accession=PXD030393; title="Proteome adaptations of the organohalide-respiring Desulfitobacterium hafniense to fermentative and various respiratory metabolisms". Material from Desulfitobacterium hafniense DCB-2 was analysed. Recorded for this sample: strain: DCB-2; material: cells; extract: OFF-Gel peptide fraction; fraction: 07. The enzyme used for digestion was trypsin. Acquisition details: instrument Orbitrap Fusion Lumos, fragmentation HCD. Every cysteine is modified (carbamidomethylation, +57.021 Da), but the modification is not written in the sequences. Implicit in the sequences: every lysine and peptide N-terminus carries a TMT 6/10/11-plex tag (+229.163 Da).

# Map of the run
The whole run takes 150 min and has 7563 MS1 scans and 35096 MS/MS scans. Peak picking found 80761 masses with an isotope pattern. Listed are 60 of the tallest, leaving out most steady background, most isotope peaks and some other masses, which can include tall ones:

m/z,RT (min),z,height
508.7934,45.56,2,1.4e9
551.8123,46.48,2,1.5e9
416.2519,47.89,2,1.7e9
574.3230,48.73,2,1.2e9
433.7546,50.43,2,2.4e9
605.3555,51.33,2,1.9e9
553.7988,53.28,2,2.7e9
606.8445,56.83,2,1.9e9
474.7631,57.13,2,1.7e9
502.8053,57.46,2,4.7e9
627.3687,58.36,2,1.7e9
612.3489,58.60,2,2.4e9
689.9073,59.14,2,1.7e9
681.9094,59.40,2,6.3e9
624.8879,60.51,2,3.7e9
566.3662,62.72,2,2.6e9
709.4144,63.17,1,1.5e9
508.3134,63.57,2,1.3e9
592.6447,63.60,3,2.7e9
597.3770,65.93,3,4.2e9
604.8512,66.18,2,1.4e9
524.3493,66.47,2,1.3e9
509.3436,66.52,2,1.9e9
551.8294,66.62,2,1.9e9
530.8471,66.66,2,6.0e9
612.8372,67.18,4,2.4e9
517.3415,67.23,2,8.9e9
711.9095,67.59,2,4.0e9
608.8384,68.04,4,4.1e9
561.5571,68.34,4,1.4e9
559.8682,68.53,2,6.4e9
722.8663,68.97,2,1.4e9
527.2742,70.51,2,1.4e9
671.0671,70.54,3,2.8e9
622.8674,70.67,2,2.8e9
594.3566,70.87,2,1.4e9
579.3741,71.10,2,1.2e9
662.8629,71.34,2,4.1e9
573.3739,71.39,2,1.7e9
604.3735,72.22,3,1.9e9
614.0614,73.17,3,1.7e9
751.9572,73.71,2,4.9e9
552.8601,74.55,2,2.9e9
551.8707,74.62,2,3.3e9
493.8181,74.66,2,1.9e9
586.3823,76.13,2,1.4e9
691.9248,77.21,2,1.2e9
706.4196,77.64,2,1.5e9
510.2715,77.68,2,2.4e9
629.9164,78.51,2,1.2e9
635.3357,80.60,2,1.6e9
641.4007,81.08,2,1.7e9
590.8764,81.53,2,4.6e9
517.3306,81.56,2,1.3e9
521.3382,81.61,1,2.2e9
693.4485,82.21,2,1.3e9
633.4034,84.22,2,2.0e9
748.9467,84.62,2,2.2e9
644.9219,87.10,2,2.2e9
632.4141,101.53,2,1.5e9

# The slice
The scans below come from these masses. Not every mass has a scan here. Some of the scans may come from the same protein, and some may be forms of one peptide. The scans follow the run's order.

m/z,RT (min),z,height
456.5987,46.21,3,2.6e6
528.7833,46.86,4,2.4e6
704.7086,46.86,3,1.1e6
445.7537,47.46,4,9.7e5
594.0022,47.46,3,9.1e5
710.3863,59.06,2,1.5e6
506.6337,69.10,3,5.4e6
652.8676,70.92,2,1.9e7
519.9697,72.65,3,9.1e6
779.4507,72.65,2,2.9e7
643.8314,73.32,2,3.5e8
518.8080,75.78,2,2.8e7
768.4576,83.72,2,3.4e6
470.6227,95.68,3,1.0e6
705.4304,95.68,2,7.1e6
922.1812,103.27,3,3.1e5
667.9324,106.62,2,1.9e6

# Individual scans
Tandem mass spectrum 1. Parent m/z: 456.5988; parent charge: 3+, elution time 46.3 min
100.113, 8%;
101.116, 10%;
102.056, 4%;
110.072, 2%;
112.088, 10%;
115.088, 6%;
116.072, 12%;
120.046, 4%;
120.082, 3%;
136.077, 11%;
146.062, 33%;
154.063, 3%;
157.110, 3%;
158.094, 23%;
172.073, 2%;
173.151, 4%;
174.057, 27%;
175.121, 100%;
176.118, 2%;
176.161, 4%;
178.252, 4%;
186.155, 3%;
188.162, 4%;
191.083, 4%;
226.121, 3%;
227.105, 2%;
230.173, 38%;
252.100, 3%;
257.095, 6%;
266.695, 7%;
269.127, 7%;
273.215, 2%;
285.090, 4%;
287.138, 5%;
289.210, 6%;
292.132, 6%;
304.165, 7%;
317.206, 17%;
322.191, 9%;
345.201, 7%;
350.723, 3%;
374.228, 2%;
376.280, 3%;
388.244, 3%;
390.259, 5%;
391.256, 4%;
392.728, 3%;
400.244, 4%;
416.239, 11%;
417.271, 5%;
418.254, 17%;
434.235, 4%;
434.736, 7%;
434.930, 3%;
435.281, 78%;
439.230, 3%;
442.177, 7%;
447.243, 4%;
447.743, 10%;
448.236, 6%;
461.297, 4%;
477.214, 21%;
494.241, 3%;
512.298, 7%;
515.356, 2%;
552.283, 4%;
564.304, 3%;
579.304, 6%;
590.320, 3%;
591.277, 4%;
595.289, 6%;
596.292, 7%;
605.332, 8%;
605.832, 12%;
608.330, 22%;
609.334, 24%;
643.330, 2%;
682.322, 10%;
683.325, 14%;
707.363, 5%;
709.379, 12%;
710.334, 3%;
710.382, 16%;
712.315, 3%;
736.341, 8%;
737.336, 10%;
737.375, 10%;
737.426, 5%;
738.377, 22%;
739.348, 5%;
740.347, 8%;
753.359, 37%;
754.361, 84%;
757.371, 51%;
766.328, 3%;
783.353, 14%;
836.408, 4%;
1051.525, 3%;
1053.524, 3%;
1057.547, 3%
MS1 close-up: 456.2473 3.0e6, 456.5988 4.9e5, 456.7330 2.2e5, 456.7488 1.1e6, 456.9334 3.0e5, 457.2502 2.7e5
Best match: DAYQEKR
Match probability: 0.95
Fragment annotation:
  175.121 y_1
  230.173 cleaved tag
  158.094 y_1-17
  317.206 a_1
  136.077 imm. Y
  416.239 b_2
  112.088 imm. R-17
  512.298 y_6(2+)
  345.201 b_1
  266.695 y_2(2+)
  579.304 b_3
  707.363 b_4
  102.056 imm. E
  836.408 b_5
  388.244 a_2
  157.110 y_1-18
  515.356 y_2-17

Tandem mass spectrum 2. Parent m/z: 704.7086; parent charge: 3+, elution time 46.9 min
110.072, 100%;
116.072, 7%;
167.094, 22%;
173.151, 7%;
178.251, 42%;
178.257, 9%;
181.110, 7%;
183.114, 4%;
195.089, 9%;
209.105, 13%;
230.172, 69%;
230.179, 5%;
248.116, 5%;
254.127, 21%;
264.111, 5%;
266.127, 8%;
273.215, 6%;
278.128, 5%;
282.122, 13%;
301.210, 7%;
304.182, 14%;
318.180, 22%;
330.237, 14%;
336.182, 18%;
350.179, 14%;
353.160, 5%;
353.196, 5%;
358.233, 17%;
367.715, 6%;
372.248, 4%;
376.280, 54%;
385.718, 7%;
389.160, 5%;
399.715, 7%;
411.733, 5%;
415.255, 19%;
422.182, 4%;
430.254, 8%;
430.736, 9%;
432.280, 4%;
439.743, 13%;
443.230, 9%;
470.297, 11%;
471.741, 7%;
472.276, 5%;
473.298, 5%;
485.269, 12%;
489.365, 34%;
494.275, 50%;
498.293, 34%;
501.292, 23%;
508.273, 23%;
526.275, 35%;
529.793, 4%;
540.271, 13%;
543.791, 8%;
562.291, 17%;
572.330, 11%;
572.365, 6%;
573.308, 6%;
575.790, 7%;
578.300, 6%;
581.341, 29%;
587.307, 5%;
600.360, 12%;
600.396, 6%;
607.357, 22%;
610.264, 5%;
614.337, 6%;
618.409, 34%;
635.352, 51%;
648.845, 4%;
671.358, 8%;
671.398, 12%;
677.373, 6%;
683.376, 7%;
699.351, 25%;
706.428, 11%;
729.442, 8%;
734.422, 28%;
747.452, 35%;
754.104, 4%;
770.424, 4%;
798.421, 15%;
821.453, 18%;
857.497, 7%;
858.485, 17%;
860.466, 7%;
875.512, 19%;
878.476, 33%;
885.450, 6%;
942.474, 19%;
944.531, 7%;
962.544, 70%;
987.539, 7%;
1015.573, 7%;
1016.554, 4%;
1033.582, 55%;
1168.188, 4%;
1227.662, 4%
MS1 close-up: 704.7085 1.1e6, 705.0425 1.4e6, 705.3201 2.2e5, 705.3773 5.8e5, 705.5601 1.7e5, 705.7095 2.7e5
Best match: QGM[+15.9949]HVSGHASQEELK
Match probability: 0.99
Fragment annotation:
  110.072 imm. H
  962.544 y_6
  230.172 cleaved tag
  1033.582 y_7
  376.280 y_1
  635.352 b_4-64
  747.452 y_4
  498.293 b_3-64
  618.409 y_3
  489.365 y_2
  878.476 b_7-64
  734.422 b_5-64
  699.351 b_4
  167.094 internal GH-28
  942.474 b_7
  415.255 b_2
  875.512 y_5
  821.453 b_6-64
  358.233 b_1
  858.485 y_5-17
  562.291 b_3
  798.421 b_5
  350.179 b_4(2+)
  330.237 a_1
  282.122 internal SGH
  540.271 b_8(2+)
  209.105 internal HA
  195.089 internal GH
  443.230 b_6(2+)
  266.127 internal GHA
  671.358 a_4
  729.442 y_4-18
  683.376 prec-64(3+)
  399.715 b_5(2+)
  575.790 b_9(2+)
  181.110 internal HA-28
  857.497 y_5-18
  1015.573 y_7-18
  944.531 y_6-18
  471.741 b_7(2+)
  600.396 y_3-18
  614.337 y_9(2+)
  885.450 b_6
  353.160 internal SGHA
  264.111 internal SGH-18
  648.845 y_10-18(2+)
  1227.662 y_9
  1016.554 y_7-17
  770.424 a_5

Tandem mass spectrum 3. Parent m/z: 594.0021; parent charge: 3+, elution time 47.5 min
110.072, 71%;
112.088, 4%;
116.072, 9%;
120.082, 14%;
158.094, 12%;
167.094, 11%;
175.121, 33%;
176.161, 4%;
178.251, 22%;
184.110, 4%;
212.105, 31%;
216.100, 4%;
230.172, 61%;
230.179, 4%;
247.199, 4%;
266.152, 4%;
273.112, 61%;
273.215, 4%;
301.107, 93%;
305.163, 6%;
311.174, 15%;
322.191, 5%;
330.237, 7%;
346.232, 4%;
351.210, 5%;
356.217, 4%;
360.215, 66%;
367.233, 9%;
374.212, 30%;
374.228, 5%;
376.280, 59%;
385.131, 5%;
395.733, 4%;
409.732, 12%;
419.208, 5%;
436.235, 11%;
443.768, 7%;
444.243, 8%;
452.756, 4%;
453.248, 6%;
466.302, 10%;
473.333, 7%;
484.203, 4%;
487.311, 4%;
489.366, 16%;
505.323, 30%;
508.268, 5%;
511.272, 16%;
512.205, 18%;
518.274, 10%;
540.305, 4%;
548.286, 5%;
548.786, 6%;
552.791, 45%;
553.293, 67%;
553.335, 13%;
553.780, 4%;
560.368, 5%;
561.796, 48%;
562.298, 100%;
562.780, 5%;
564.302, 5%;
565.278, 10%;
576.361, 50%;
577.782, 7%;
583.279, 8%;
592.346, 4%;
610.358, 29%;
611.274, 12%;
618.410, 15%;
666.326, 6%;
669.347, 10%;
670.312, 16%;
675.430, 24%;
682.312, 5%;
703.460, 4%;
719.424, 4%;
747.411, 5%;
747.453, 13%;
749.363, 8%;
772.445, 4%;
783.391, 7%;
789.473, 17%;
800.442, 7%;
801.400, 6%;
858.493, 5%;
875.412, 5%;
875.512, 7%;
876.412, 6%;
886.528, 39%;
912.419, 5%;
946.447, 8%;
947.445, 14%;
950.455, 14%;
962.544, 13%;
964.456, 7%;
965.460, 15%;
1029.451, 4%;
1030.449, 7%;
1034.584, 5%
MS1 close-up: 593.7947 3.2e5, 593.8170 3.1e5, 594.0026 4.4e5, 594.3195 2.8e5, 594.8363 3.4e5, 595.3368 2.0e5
Relative to scan 2, the neutral mass is about 332.12 Da lighter. Shared peaks include scan 2's y_1, y_2, y_3, y_4, y_5 and y_6. Shifted by that mass, divided by the ion's charge: scan 2's b_4 to 367.233 (b_1 here), b_5 to 466.302 (b_2 here), b_6 to 553.335 (b_3 here), b_7 to 610.358 (b_4 here), b_8(2+) to 374.212 (b_5(2+) here).
Best match: HVSGHASQEELK
Match probability: 0.99
Fragment annotation:
  110.072 imm. H
  230.172 cleaved tag
  376.280 y_1
  374.212 b_5(2+)
  610.358 b_4
  489.366 y_2
  618.410 y_3
  962.544 y_6
  747.453 y_4
  553.335 b_3
  409.732 b_6(2+)
  466.302 b_2
  367.233 b_1
  444.243 b_7-18(2+)
  875.512 y_5
  800.442 b_6-18
  453.248 b_7(2+)
  374.228 y_4(2+)
  858.493 y_5-17
  747.411 b_5
  508.268 b_8-18(2+)
  592.346 b_4-18
  719.424 a_5

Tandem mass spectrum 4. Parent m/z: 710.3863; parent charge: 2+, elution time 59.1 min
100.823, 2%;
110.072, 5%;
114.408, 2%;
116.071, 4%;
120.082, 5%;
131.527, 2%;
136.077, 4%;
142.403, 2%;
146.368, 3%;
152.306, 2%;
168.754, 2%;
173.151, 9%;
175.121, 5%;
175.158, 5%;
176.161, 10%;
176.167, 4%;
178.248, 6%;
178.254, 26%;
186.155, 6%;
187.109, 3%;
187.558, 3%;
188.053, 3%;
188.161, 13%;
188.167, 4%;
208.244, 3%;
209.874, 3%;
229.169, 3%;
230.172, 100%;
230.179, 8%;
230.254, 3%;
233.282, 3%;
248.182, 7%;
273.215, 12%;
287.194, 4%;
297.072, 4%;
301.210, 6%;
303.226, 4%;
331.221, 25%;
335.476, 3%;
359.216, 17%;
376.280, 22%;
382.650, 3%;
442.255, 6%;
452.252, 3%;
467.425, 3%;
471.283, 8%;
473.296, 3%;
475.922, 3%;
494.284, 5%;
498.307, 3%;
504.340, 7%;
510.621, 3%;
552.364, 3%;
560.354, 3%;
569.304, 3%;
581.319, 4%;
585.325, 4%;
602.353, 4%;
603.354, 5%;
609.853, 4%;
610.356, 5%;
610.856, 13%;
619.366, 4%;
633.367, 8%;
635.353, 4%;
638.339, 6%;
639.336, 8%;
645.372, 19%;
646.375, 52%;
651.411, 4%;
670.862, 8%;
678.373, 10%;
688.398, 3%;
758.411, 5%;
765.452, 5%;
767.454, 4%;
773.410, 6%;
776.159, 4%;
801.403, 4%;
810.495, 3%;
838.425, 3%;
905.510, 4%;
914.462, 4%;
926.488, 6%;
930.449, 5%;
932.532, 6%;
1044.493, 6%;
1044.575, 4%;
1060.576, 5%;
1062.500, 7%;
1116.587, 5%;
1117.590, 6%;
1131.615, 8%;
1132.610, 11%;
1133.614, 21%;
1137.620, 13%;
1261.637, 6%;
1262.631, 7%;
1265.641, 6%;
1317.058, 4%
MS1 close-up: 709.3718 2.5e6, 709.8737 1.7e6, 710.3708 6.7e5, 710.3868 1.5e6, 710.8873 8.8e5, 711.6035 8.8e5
Best match: TYSGYENK
Match probability: 0.75
Fragment annotation:
  230.172 cleaved tag
  331.221 b_1
  376.280 y_1
  926.488 y_6
  1044.493 b_7
  773.410 a_5
  638.339 b_4
  494.284 b_2
  930.449 b_6
  619.366 y_3
  136.077 imm. Y
  303.226 a_1
  581.319 b_3
  801.403 b_5
  473.296 y_2-17

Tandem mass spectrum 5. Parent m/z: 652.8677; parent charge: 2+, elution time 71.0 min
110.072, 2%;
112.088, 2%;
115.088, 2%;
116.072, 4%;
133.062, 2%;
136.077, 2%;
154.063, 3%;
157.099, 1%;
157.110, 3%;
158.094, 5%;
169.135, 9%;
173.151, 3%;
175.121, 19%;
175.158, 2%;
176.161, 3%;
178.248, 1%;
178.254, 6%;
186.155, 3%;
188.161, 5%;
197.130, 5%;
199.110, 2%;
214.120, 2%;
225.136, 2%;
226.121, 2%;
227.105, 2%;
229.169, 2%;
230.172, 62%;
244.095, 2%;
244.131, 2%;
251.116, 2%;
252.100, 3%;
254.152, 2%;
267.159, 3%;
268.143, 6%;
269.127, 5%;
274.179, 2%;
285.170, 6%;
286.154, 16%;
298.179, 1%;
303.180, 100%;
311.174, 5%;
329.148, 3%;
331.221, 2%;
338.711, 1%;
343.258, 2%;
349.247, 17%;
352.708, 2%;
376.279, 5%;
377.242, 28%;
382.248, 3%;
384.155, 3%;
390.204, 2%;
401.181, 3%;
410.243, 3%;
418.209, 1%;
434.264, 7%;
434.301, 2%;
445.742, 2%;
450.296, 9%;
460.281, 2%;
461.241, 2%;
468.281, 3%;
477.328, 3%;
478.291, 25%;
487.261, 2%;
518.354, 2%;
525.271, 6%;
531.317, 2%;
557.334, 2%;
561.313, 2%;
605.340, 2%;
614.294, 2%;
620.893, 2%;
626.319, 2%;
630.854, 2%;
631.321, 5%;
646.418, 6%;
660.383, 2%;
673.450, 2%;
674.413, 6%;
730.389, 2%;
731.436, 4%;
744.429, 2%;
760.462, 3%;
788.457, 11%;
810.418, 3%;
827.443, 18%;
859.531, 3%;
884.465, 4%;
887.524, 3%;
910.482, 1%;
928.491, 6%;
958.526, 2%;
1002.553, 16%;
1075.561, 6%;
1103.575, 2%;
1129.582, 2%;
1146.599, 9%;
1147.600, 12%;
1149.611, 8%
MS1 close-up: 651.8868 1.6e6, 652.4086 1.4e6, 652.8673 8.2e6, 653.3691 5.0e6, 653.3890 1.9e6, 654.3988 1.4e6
Best match: FTPVGGVDQR
Match probability: 0.99
Fragment annotation:
  303.180 y_2
  230.172 cleaved tag
  377.242 b_1
  478.291 b_2
  175.121 y_1
  827.443 y_8
  349.247 a_1
  286.154 y_2-17
  1002.553 b_8
  788.457 b_6
  450.296 a_2
  169.135 internal PV-28
  928.491 y_9
  674.413 b_4
  525.271 internal PVGGVD
  285.170 y_2-18
  646.418 a_4
  197.130 internal PV
  158.094 y_1-17
  631.321 y_6
  311.174 internal PVGG
  731.436 b_5
  410.243 internal PVGGV
  887.524 b_7
  329.148 internal GGVD
  810.418 y_8-17
  859.531 a_7
  401.181 y_3-17
  157.110 y_1-18
  760.462 a_6
  244.095 internal DQ
  730.389 y_7
  214.120 internal VGG
  460.281 b_2-18
  254.152 internal PVG
  614.294 y_6-17
  112.088 imm. R-17
  199.110 internal TP
  557.334 b_3-18
  157.099 internal VG
  298.179 internal TPV
  418.209 y_3
  910.482 y_9-18

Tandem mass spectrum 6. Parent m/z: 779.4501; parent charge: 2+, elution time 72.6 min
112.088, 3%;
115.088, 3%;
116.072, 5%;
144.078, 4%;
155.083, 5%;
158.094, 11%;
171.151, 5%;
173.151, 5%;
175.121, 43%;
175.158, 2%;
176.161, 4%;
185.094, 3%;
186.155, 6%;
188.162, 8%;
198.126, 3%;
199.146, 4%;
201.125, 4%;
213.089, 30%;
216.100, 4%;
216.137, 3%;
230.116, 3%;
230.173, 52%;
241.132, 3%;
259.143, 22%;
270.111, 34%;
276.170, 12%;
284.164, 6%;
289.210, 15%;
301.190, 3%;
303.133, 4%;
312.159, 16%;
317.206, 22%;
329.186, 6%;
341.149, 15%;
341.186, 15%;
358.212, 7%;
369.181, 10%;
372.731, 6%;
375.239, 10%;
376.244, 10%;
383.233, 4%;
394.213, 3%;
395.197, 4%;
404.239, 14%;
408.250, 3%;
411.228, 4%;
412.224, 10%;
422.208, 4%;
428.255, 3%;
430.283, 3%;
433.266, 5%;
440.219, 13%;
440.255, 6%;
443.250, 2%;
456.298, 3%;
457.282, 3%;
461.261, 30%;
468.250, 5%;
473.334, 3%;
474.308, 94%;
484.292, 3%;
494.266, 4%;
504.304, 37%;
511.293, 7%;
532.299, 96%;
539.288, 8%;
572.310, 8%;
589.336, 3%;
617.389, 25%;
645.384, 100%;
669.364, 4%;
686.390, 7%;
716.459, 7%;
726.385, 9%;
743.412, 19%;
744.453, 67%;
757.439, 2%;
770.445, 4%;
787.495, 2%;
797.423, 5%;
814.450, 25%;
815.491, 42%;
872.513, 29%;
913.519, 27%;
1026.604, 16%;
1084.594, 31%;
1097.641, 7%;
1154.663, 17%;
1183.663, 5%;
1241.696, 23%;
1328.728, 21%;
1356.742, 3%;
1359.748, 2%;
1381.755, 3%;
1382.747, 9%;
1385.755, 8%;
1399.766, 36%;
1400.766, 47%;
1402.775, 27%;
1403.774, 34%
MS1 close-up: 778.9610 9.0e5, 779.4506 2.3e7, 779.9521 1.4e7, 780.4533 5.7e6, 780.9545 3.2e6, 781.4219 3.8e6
Best match: SSGAIVAGPDVVTR
Match probability: 0.99
Fragment annotation:
  645.384 b_5
  532.299 b_4
  474.308 y_4
  744.453 b_6
  230.173 cleaved tag
  175.121 y_1
  815.491 b_7
  504.304 a_4
  270.111 internal GPD
  1084.594 b_10
  213.089 internal PD
  461.261 b_3
  872.513 b_8
  913.519 y_9
  814.450 y_8
  617.389 a_5
  1241.696 y_13
  259.143 y_2-17
  317.206 b_1
  743.412 y_7
  1154.663 y_12
  312.159 internal PDV
  1026.604 y_10
  341.149 internal AGPD
  289.210 a_1
  404.239 b_2
  276.170 y_2
  158.094 y_1-17
  376.244 a_2
  375.239 y_3
  369.181 internal GPDV
  726.385 y_7-17
  572.310 y_5-17
  686.390 y_6
  1097.641 y_11
  358.212 y_3-17
  716.459 a_6
  329.186 internal SGAI
  1183.663 b_11
  433.266 a_3
  155.083 internal GP
  171.151 internal VV-28
  797.423 y_8-17
  770.445 prec-18(2+)
  216.100 internal SGA
  411.228 internal PDVV
  201.125 internal VT
  199.146 internal VV
  669.364 y_6-17
  185.094 internal PD-28
  112.088 imm. R-17
  589.336 y_5
  457.282 y_4-17
  456.298 y_4-18
  787.495 a_7
  443.250 b_3-18

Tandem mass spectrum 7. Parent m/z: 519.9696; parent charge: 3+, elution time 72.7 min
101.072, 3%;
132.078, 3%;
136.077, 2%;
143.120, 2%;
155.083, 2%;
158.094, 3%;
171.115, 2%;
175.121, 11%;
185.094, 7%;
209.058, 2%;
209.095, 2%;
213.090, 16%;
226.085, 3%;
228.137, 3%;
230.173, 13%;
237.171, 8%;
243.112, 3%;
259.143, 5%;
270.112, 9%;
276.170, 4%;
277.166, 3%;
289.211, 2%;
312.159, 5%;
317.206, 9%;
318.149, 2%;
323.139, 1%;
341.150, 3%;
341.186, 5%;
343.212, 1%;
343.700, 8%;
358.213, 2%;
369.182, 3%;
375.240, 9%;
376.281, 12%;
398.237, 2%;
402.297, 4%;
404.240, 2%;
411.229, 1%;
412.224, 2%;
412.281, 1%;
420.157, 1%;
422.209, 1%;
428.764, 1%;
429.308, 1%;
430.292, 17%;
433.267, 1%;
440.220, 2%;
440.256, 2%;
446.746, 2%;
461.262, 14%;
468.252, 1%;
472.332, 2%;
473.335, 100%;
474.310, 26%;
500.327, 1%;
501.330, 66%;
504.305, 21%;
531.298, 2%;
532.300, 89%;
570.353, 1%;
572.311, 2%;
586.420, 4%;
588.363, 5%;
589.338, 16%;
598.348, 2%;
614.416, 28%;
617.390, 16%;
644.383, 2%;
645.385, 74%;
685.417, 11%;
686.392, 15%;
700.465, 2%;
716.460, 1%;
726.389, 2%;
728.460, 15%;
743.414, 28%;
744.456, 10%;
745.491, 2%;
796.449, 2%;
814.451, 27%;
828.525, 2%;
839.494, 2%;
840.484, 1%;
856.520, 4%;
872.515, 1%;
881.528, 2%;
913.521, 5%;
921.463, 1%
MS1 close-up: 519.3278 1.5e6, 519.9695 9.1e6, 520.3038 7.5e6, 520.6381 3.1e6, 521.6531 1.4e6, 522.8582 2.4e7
The same neutral mass as scan 6, at another charge and at about the same time. Recurring here: scan 6's y_2, y_3, y_4, y_5, y_6, y_7, y_8 and y_9.
Best match: SSGAIVAGPDVVTR
Match probability: 0.99
Fragment annotation:
  532.300 b_4
  645.385 b_5
  743.414 y_7
  814.451 y_8
  474.310 y_4
  504.305 a_4
  213.090 internal PD
  589.338 y_5
  617.390 a_5
  686.392 y_6
  461.262 b_3
  230.173 cleaved tag
  175.121 y_1
  744.456 b_6
  375.240 y_3
  317.206 b_1
  270.112 internal GPD
  343.700 y_6(2+)
  185.094 internal PD-28
  312.159 internal PDV
  913.521 y_9
  259.143 y_2-17
  276.170 y_2
  369.182 internal GPDV
  228.137 internal VAG
  158.094 y_1-17
  341.150 internal AGPD
  796.449 y_8-18
  358.213 y_3-17
  404.240 b_2
  171.115 internal VA
  143.120 internal VA-28
  155.083 internal GP
  726.389 y_7-17
  572.311 y_5-17
  289.211 a_1
  872.515 b_8
  716.460 a_6
  433.267 a_3
  411.229 internal PDVV

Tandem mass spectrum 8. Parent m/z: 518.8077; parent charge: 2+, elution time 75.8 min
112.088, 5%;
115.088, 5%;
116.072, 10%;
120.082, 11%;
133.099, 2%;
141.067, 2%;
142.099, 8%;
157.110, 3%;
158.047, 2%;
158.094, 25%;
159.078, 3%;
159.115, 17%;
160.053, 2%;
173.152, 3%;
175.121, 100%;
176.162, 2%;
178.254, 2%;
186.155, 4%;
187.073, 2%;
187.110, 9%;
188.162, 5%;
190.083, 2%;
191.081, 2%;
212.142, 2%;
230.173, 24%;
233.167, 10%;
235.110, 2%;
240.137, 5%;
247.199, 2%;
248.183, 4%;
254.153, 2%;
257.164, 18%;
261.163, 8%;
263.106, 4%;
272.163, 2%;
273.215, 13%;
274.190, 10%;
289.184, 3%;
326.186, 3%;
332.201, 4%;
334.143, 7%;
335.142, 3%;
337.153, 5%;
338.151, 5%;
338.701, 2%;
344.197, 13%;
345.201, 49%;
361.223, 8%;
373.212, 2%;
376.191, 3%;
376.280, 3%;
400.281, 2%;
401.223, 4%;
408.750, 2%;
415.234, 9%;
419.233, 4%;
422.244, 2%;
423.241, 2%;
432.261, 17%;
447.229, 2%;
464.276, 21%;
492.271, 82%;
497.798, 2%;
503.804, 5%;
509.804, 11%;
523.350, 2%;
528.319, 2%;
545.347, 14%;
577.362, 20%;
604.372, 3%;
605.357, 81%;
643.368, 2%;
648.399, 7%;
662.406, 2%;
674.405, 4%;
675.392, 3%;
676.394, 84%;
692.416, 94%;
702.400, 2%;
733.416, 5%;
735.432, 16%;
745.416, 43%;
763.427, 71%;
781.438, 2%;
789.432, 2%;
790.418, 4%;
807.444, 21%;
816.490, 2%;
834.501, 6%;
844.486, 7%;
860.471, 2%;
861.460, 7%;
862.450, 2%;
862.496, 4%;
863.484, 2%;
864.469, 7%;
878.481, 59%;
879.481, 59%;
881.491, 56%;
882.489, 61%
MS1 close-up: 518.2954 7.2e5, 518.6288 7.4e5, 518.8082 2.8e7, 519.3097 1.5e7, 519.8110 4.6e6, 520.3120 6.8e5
Best match: DFIASVR
Match probability: 0.99
Fragment annotation:
  175.121 y_1
  692.416 y_6
  676.394 b_4
  492.271 b_2
  605.357 b_3
  763.427 b_5
  345.201 b_1
  745.416 b_5-18
  158.094 y_1-17
  230.173 cleaved tag
  464.276 a_2
  577.362 a_3
  257.164 y_2-17
  159.115 internal SV-28
  432.261 y_4
  735.432 a_5
  545.347 y_5
  344.197 y_3-17
  120.082 imm. F
  509.804 prec-18(2+)
  274.190 y_2
  233.167 internal FI-28
  415.234 y_4-17
  187.110 internal SV
  361.223 y_3
  261.163 internal FI
  844.486 b_6-18
  648.399 a_4
  834.501 a_6
  112.088 imm. R-17
  674.405 y_6-18
  332.201 internal FIA
  419.233 internal FIAS
  862.496 b_6
  675.392 y_6-17
  157.110 y_1-18
  159.078 internal AS
  254.153 internal IAS-18
  272.163 internal IAS
  528.319 y_5-17
  141.067 internal AS-18

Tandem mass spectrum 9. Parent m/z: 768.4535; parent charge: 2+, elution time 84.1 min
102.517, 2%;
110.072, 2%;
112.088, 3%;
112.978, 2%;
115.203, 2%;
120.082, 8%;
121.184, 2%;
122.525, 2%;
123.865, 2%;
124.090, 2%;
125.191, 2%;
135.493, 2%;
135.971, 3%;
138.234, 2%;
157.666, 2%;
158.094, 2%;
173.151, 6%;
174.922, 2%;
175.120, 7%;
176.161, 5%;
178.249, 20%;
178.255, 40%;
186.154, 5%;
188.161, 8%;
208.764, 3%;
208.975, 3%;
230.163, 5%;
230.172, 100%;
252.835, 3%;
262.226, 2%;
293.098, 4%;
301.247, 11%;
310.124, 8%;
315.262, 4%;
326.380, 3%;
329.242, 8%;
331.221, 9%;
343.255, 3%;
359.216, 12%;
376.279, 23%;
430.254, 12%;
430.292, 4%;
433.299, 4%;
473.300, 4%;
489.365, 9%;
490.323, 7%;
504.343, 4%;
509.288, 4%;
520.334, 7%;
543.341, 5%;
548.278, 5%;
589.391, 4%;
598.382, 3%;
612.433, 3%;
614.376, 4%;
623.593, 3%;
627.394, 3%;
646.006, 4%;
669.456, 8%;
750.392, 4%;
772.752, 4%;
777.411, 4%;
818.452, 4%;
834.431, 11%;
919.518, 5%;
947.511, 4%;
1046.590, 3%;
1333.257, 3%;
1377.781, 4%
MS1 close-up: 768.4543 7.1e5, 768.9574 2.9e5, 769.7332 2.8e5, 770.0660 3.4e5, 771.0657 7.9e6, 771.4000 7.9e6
Best match: EALAM[+31.9898]GLVNK
Match probability: 0.90
Fragment annotation:
  230.172 cleaved tag
  376.279 y_1
  359.216 b_1
  430.254 b_2
  834.431 b_6
  331.221 a_1
  490.323 y_2
  543.341 b_3
  919.518 a_7
  614.376 b_4
  947.511 b_7
  777.411 b_5
  473.300 y_2-17
  589.391 y_3
  1046.590 b_8

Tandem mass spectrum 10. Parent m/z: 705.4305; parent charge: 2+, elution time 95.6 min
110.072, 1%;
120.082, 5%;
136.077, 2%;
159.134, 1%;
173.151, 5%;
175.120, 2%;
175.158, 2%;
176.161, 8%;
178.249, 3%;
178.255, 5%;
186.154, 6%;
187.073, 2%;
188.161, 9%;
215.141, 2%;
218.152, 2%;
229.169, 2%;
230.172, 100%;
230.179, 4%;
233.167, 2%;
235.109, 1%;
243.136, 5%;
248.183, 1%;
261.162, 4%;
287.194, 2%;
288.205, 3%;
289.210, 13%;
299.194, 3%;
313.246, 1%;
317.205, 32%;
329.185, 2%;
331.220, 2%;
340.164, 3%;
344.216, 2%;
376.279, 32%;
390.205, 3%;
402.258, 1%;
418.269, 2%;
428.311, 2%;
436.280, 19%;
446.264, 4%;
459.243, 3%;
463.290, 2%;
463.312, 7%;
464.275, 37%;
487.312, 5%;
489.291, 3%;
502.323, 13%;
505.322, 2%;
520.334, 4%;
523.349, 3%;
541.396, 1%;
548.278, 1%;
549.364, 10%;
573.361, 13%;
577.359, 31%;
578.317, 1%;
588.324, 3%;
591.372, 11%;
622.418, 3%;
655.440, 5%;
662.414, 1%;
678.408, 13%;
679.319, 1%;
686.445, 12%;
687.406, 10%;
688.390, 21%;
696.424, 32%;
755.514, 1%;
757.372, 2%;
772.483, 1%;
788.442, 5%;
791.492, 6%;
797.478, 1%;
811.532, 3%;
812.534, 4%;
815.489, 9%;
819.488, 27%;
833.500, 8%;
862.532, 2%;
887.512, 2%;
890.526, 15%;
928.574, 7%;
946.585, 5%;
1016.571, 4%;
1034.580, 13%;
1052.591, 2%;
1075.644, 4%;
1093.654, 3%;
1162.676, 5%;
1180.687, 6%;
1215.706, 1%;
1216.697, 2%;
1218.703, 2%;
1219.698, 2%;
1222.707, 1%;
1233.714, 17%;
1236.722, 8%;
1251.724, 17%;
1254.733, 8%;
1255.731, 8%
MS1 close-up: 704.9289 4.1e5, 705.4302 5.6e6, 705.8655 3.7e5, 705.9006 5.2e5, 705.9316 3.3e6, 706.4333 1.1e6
Best match: TASLADVFK
Match probability: 0.90
Fragment annotation:
  230.172 cleaved tag
  376.279 y_1
  696.424 prec-18(2+)
  1034.580 b_8
  788.442 b_6
  120.082 imm. F
  1016.571 b_8-18
  489.291 b_3
  523.349 y_2
  622.418 y_3
  331.220 b_1
  887.512 b_7
  402.258 b_2

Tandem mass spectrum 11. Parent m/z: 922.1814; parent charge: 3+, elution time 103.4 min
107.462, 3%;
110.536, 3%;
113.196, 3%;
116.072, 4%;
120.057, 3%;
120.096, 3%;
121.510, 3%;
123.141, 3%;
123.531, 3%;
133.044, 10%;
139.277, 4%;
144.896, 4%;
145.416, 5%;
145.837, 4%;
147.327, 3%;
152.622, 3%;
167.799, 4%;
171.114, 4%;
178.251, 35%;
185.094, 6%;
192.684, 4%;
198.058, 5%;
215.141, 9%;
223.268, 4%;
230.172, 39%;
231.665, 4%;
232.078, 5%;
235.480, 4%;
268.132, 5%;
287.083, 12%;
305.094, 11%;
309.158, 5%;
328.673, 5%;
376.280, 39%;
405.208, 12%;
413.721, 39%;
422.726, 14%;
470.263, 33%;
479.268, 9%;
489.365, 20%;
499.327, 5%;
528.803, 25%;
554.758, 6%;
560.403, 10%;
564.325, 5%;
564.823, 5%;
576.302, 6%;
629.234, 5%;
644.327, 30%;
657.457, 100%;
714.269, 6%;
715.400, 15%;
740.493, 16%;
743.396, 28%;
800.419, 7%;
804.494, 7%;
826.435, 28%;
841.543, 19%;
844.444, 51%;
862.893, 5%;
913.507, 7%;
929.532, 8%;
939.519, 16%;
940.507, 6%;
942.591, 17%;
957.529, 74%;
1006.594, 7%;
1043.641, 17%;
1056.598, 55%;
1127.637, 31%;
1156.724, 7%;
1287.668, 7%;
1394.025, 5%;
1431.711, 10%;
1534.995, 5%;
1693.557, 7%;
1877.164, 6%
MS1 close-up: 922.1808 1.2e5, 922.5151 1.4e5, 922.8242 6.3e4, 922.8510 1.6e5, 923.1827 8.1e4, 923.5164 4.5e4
Best match: ENGNVTLVACSGLLTTTM[+15.9949]PALK
Match probability: 0.99
Fragment annotation:
  657.457 y_4
  957.529 b_7
  1056.598 b_8
  844.444 b_6
  230.172 cleaved tag
  376.280 y_1
  1127.637 b_9
  644.327 b_4
  743.396 b_5
  826.435 b_6-18
  489.365 y_2
  841.543 y_6-64
  942.591 y_7-64
  1043.641 y_8-64
  939.519 b_7-18
  740.493 y_5-64
  715.400 a_5
  287.083 internal CSG-18
  305.094 internal CSG
  133.044 imm. C(cam)
  560.403 y_3
  215.141 internal TL
  929.532 a_7
  1156.724 y_9-64
  804.494 y_5
  1287.668 b_10
  1006.594 y_7
  940.507 b_7-17
  232.078 internal AC
  171.114 internal VA

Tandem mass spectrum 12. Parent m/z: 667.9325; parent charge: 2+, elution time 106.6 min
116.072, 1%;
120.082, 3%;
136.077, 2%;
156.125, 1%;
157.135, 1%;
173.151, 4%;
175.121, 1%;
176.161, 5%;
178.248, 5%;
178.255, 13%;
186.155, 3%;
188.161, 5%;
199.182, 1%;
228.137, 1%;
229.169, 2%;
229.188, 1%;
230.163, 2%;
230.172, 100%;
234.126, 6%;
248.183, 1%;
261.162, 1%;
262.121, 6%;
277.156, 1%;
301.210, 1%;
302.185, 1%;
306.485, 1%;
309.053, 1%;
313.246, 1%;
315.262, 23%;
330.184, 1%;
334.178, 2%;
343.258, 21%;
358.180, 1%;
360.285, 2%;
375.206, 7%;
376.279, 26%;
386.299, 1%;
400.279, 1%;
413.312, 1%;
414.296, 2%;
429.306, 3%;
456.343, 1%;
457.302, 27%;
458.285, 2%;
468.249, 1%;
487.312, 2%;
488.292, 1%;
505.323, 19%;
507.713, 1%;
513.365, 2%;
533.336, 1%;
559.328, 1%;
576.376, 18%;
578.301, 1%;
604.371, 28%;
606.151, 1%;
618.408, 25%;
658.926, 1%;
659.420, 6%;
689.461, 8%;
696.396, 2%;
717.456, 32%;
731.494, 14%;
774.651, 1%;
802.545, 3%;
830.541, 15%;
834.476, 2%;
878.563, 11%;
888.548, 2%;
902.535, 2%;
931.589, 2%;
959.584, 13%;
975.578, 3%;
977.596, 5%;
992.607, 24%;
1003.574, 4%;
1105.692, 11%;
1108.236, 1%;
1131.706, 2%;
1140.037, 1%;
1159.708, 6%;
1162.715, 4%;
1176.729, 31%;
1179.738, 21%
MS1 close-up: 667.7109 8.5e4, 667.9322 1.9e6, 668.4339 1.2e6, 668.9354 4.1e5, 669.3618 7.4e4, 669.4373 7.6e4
Best match: INFLLEK
Match probability: 0.99
Fragment annotation:
  230.172 cleaved tag
  717.456 b_4
  604.371 b_3
  457.302 b_2
  376.279 y_1
  618.408 y_3
  992.607 y_6
  315.262 a_1
  343.258 b_1
  505.323 y_2
  576.376 a_3
  830.541 b_5
  731.494 y_4
  959.584 b_6
  878.563 y_5
  689.461 a_4
  375.206 internal NFL
  234.126 internal NF-28
  262.121 internal NF
  659.420 prec-17(2+)
  802.545 a_5
  975.578 y_6-17
  429.306 a_2
  120.082 imm. F
  487.312 y_2-18
  931.589 a_6
  658.926 prec-18(2+)
  261.162 internal FL
  488.292 y_2-17

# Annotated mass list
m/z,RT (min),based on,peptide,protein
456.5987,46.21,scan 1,DAYQEKR,menB
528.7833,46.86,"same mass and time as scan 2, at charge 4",QGM[+15.9949]HVSGHASQEELK,rnj
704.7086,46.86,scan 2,QGM[+15.9949]HVSGHASQEELK,rnj
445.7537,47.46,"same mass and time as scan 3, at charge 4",HVSGHASQEELK,rnj
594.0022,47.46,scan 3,HVSGHASQEELK,rnj
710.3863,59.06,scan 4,TYSGYENK (uncertain),"nusG, if the peptide is right"
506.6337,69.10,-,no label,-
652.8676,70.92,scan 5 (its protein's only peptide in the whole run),FTPVGGVDQR,Peptidase M42 family protein (B8FX73) (rests on one peptide)
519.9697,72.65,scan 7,SSGAIVAGPDVVTR,rnj
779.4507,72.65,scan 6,SSGAIVAGPDVVTR,rnj
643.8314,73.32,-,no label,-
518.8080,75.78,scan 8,DFIASVR,nusG
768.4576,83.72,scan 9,EALAM[+31.9898]GLVNK,menB
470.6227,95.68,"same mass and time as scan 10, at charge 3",TASLADVFK,MAE-28990/MAE-18760-like HEPN domain-containing protein (B8FVS3)
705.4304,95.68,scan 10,TASLADVFK,MAE-28990/MAE-18760-like HEPN domain-containing protein (B8FVS3)
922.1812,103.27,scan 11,ENGNVTLVACSGLLTTTM[+15.9949]PALK,Cobalamin B12-binding domain protein (B8FZU3)
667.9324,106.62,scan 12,INFLLEK,MAE-28990/MAE-18760-like HEPN domain-containing protein (B8FVS3)

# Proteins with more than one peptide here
- Scans 1 and 9: 2 peptides of 1,4-dihydroxy-2-naphthoyl-CoA synthase (menB, B8FTZ0). These scans cover residues 188-197 and 262-268 of its 279 residues.
- Scans 2, 3, 6 and 7: 3 peptides of Ribonuclease J (rnj, B8FQY7). These scans cover residues 359-373 and 474-487 of its 554 residues.
- Scans 10 and 12: 2 peptides of MAE-28990/MAE-18760-like HEPN domain-containing protein (Dhaf_0644, B8FVS3). These scans cover residues 83-91 and 173-179 of its 228 residues.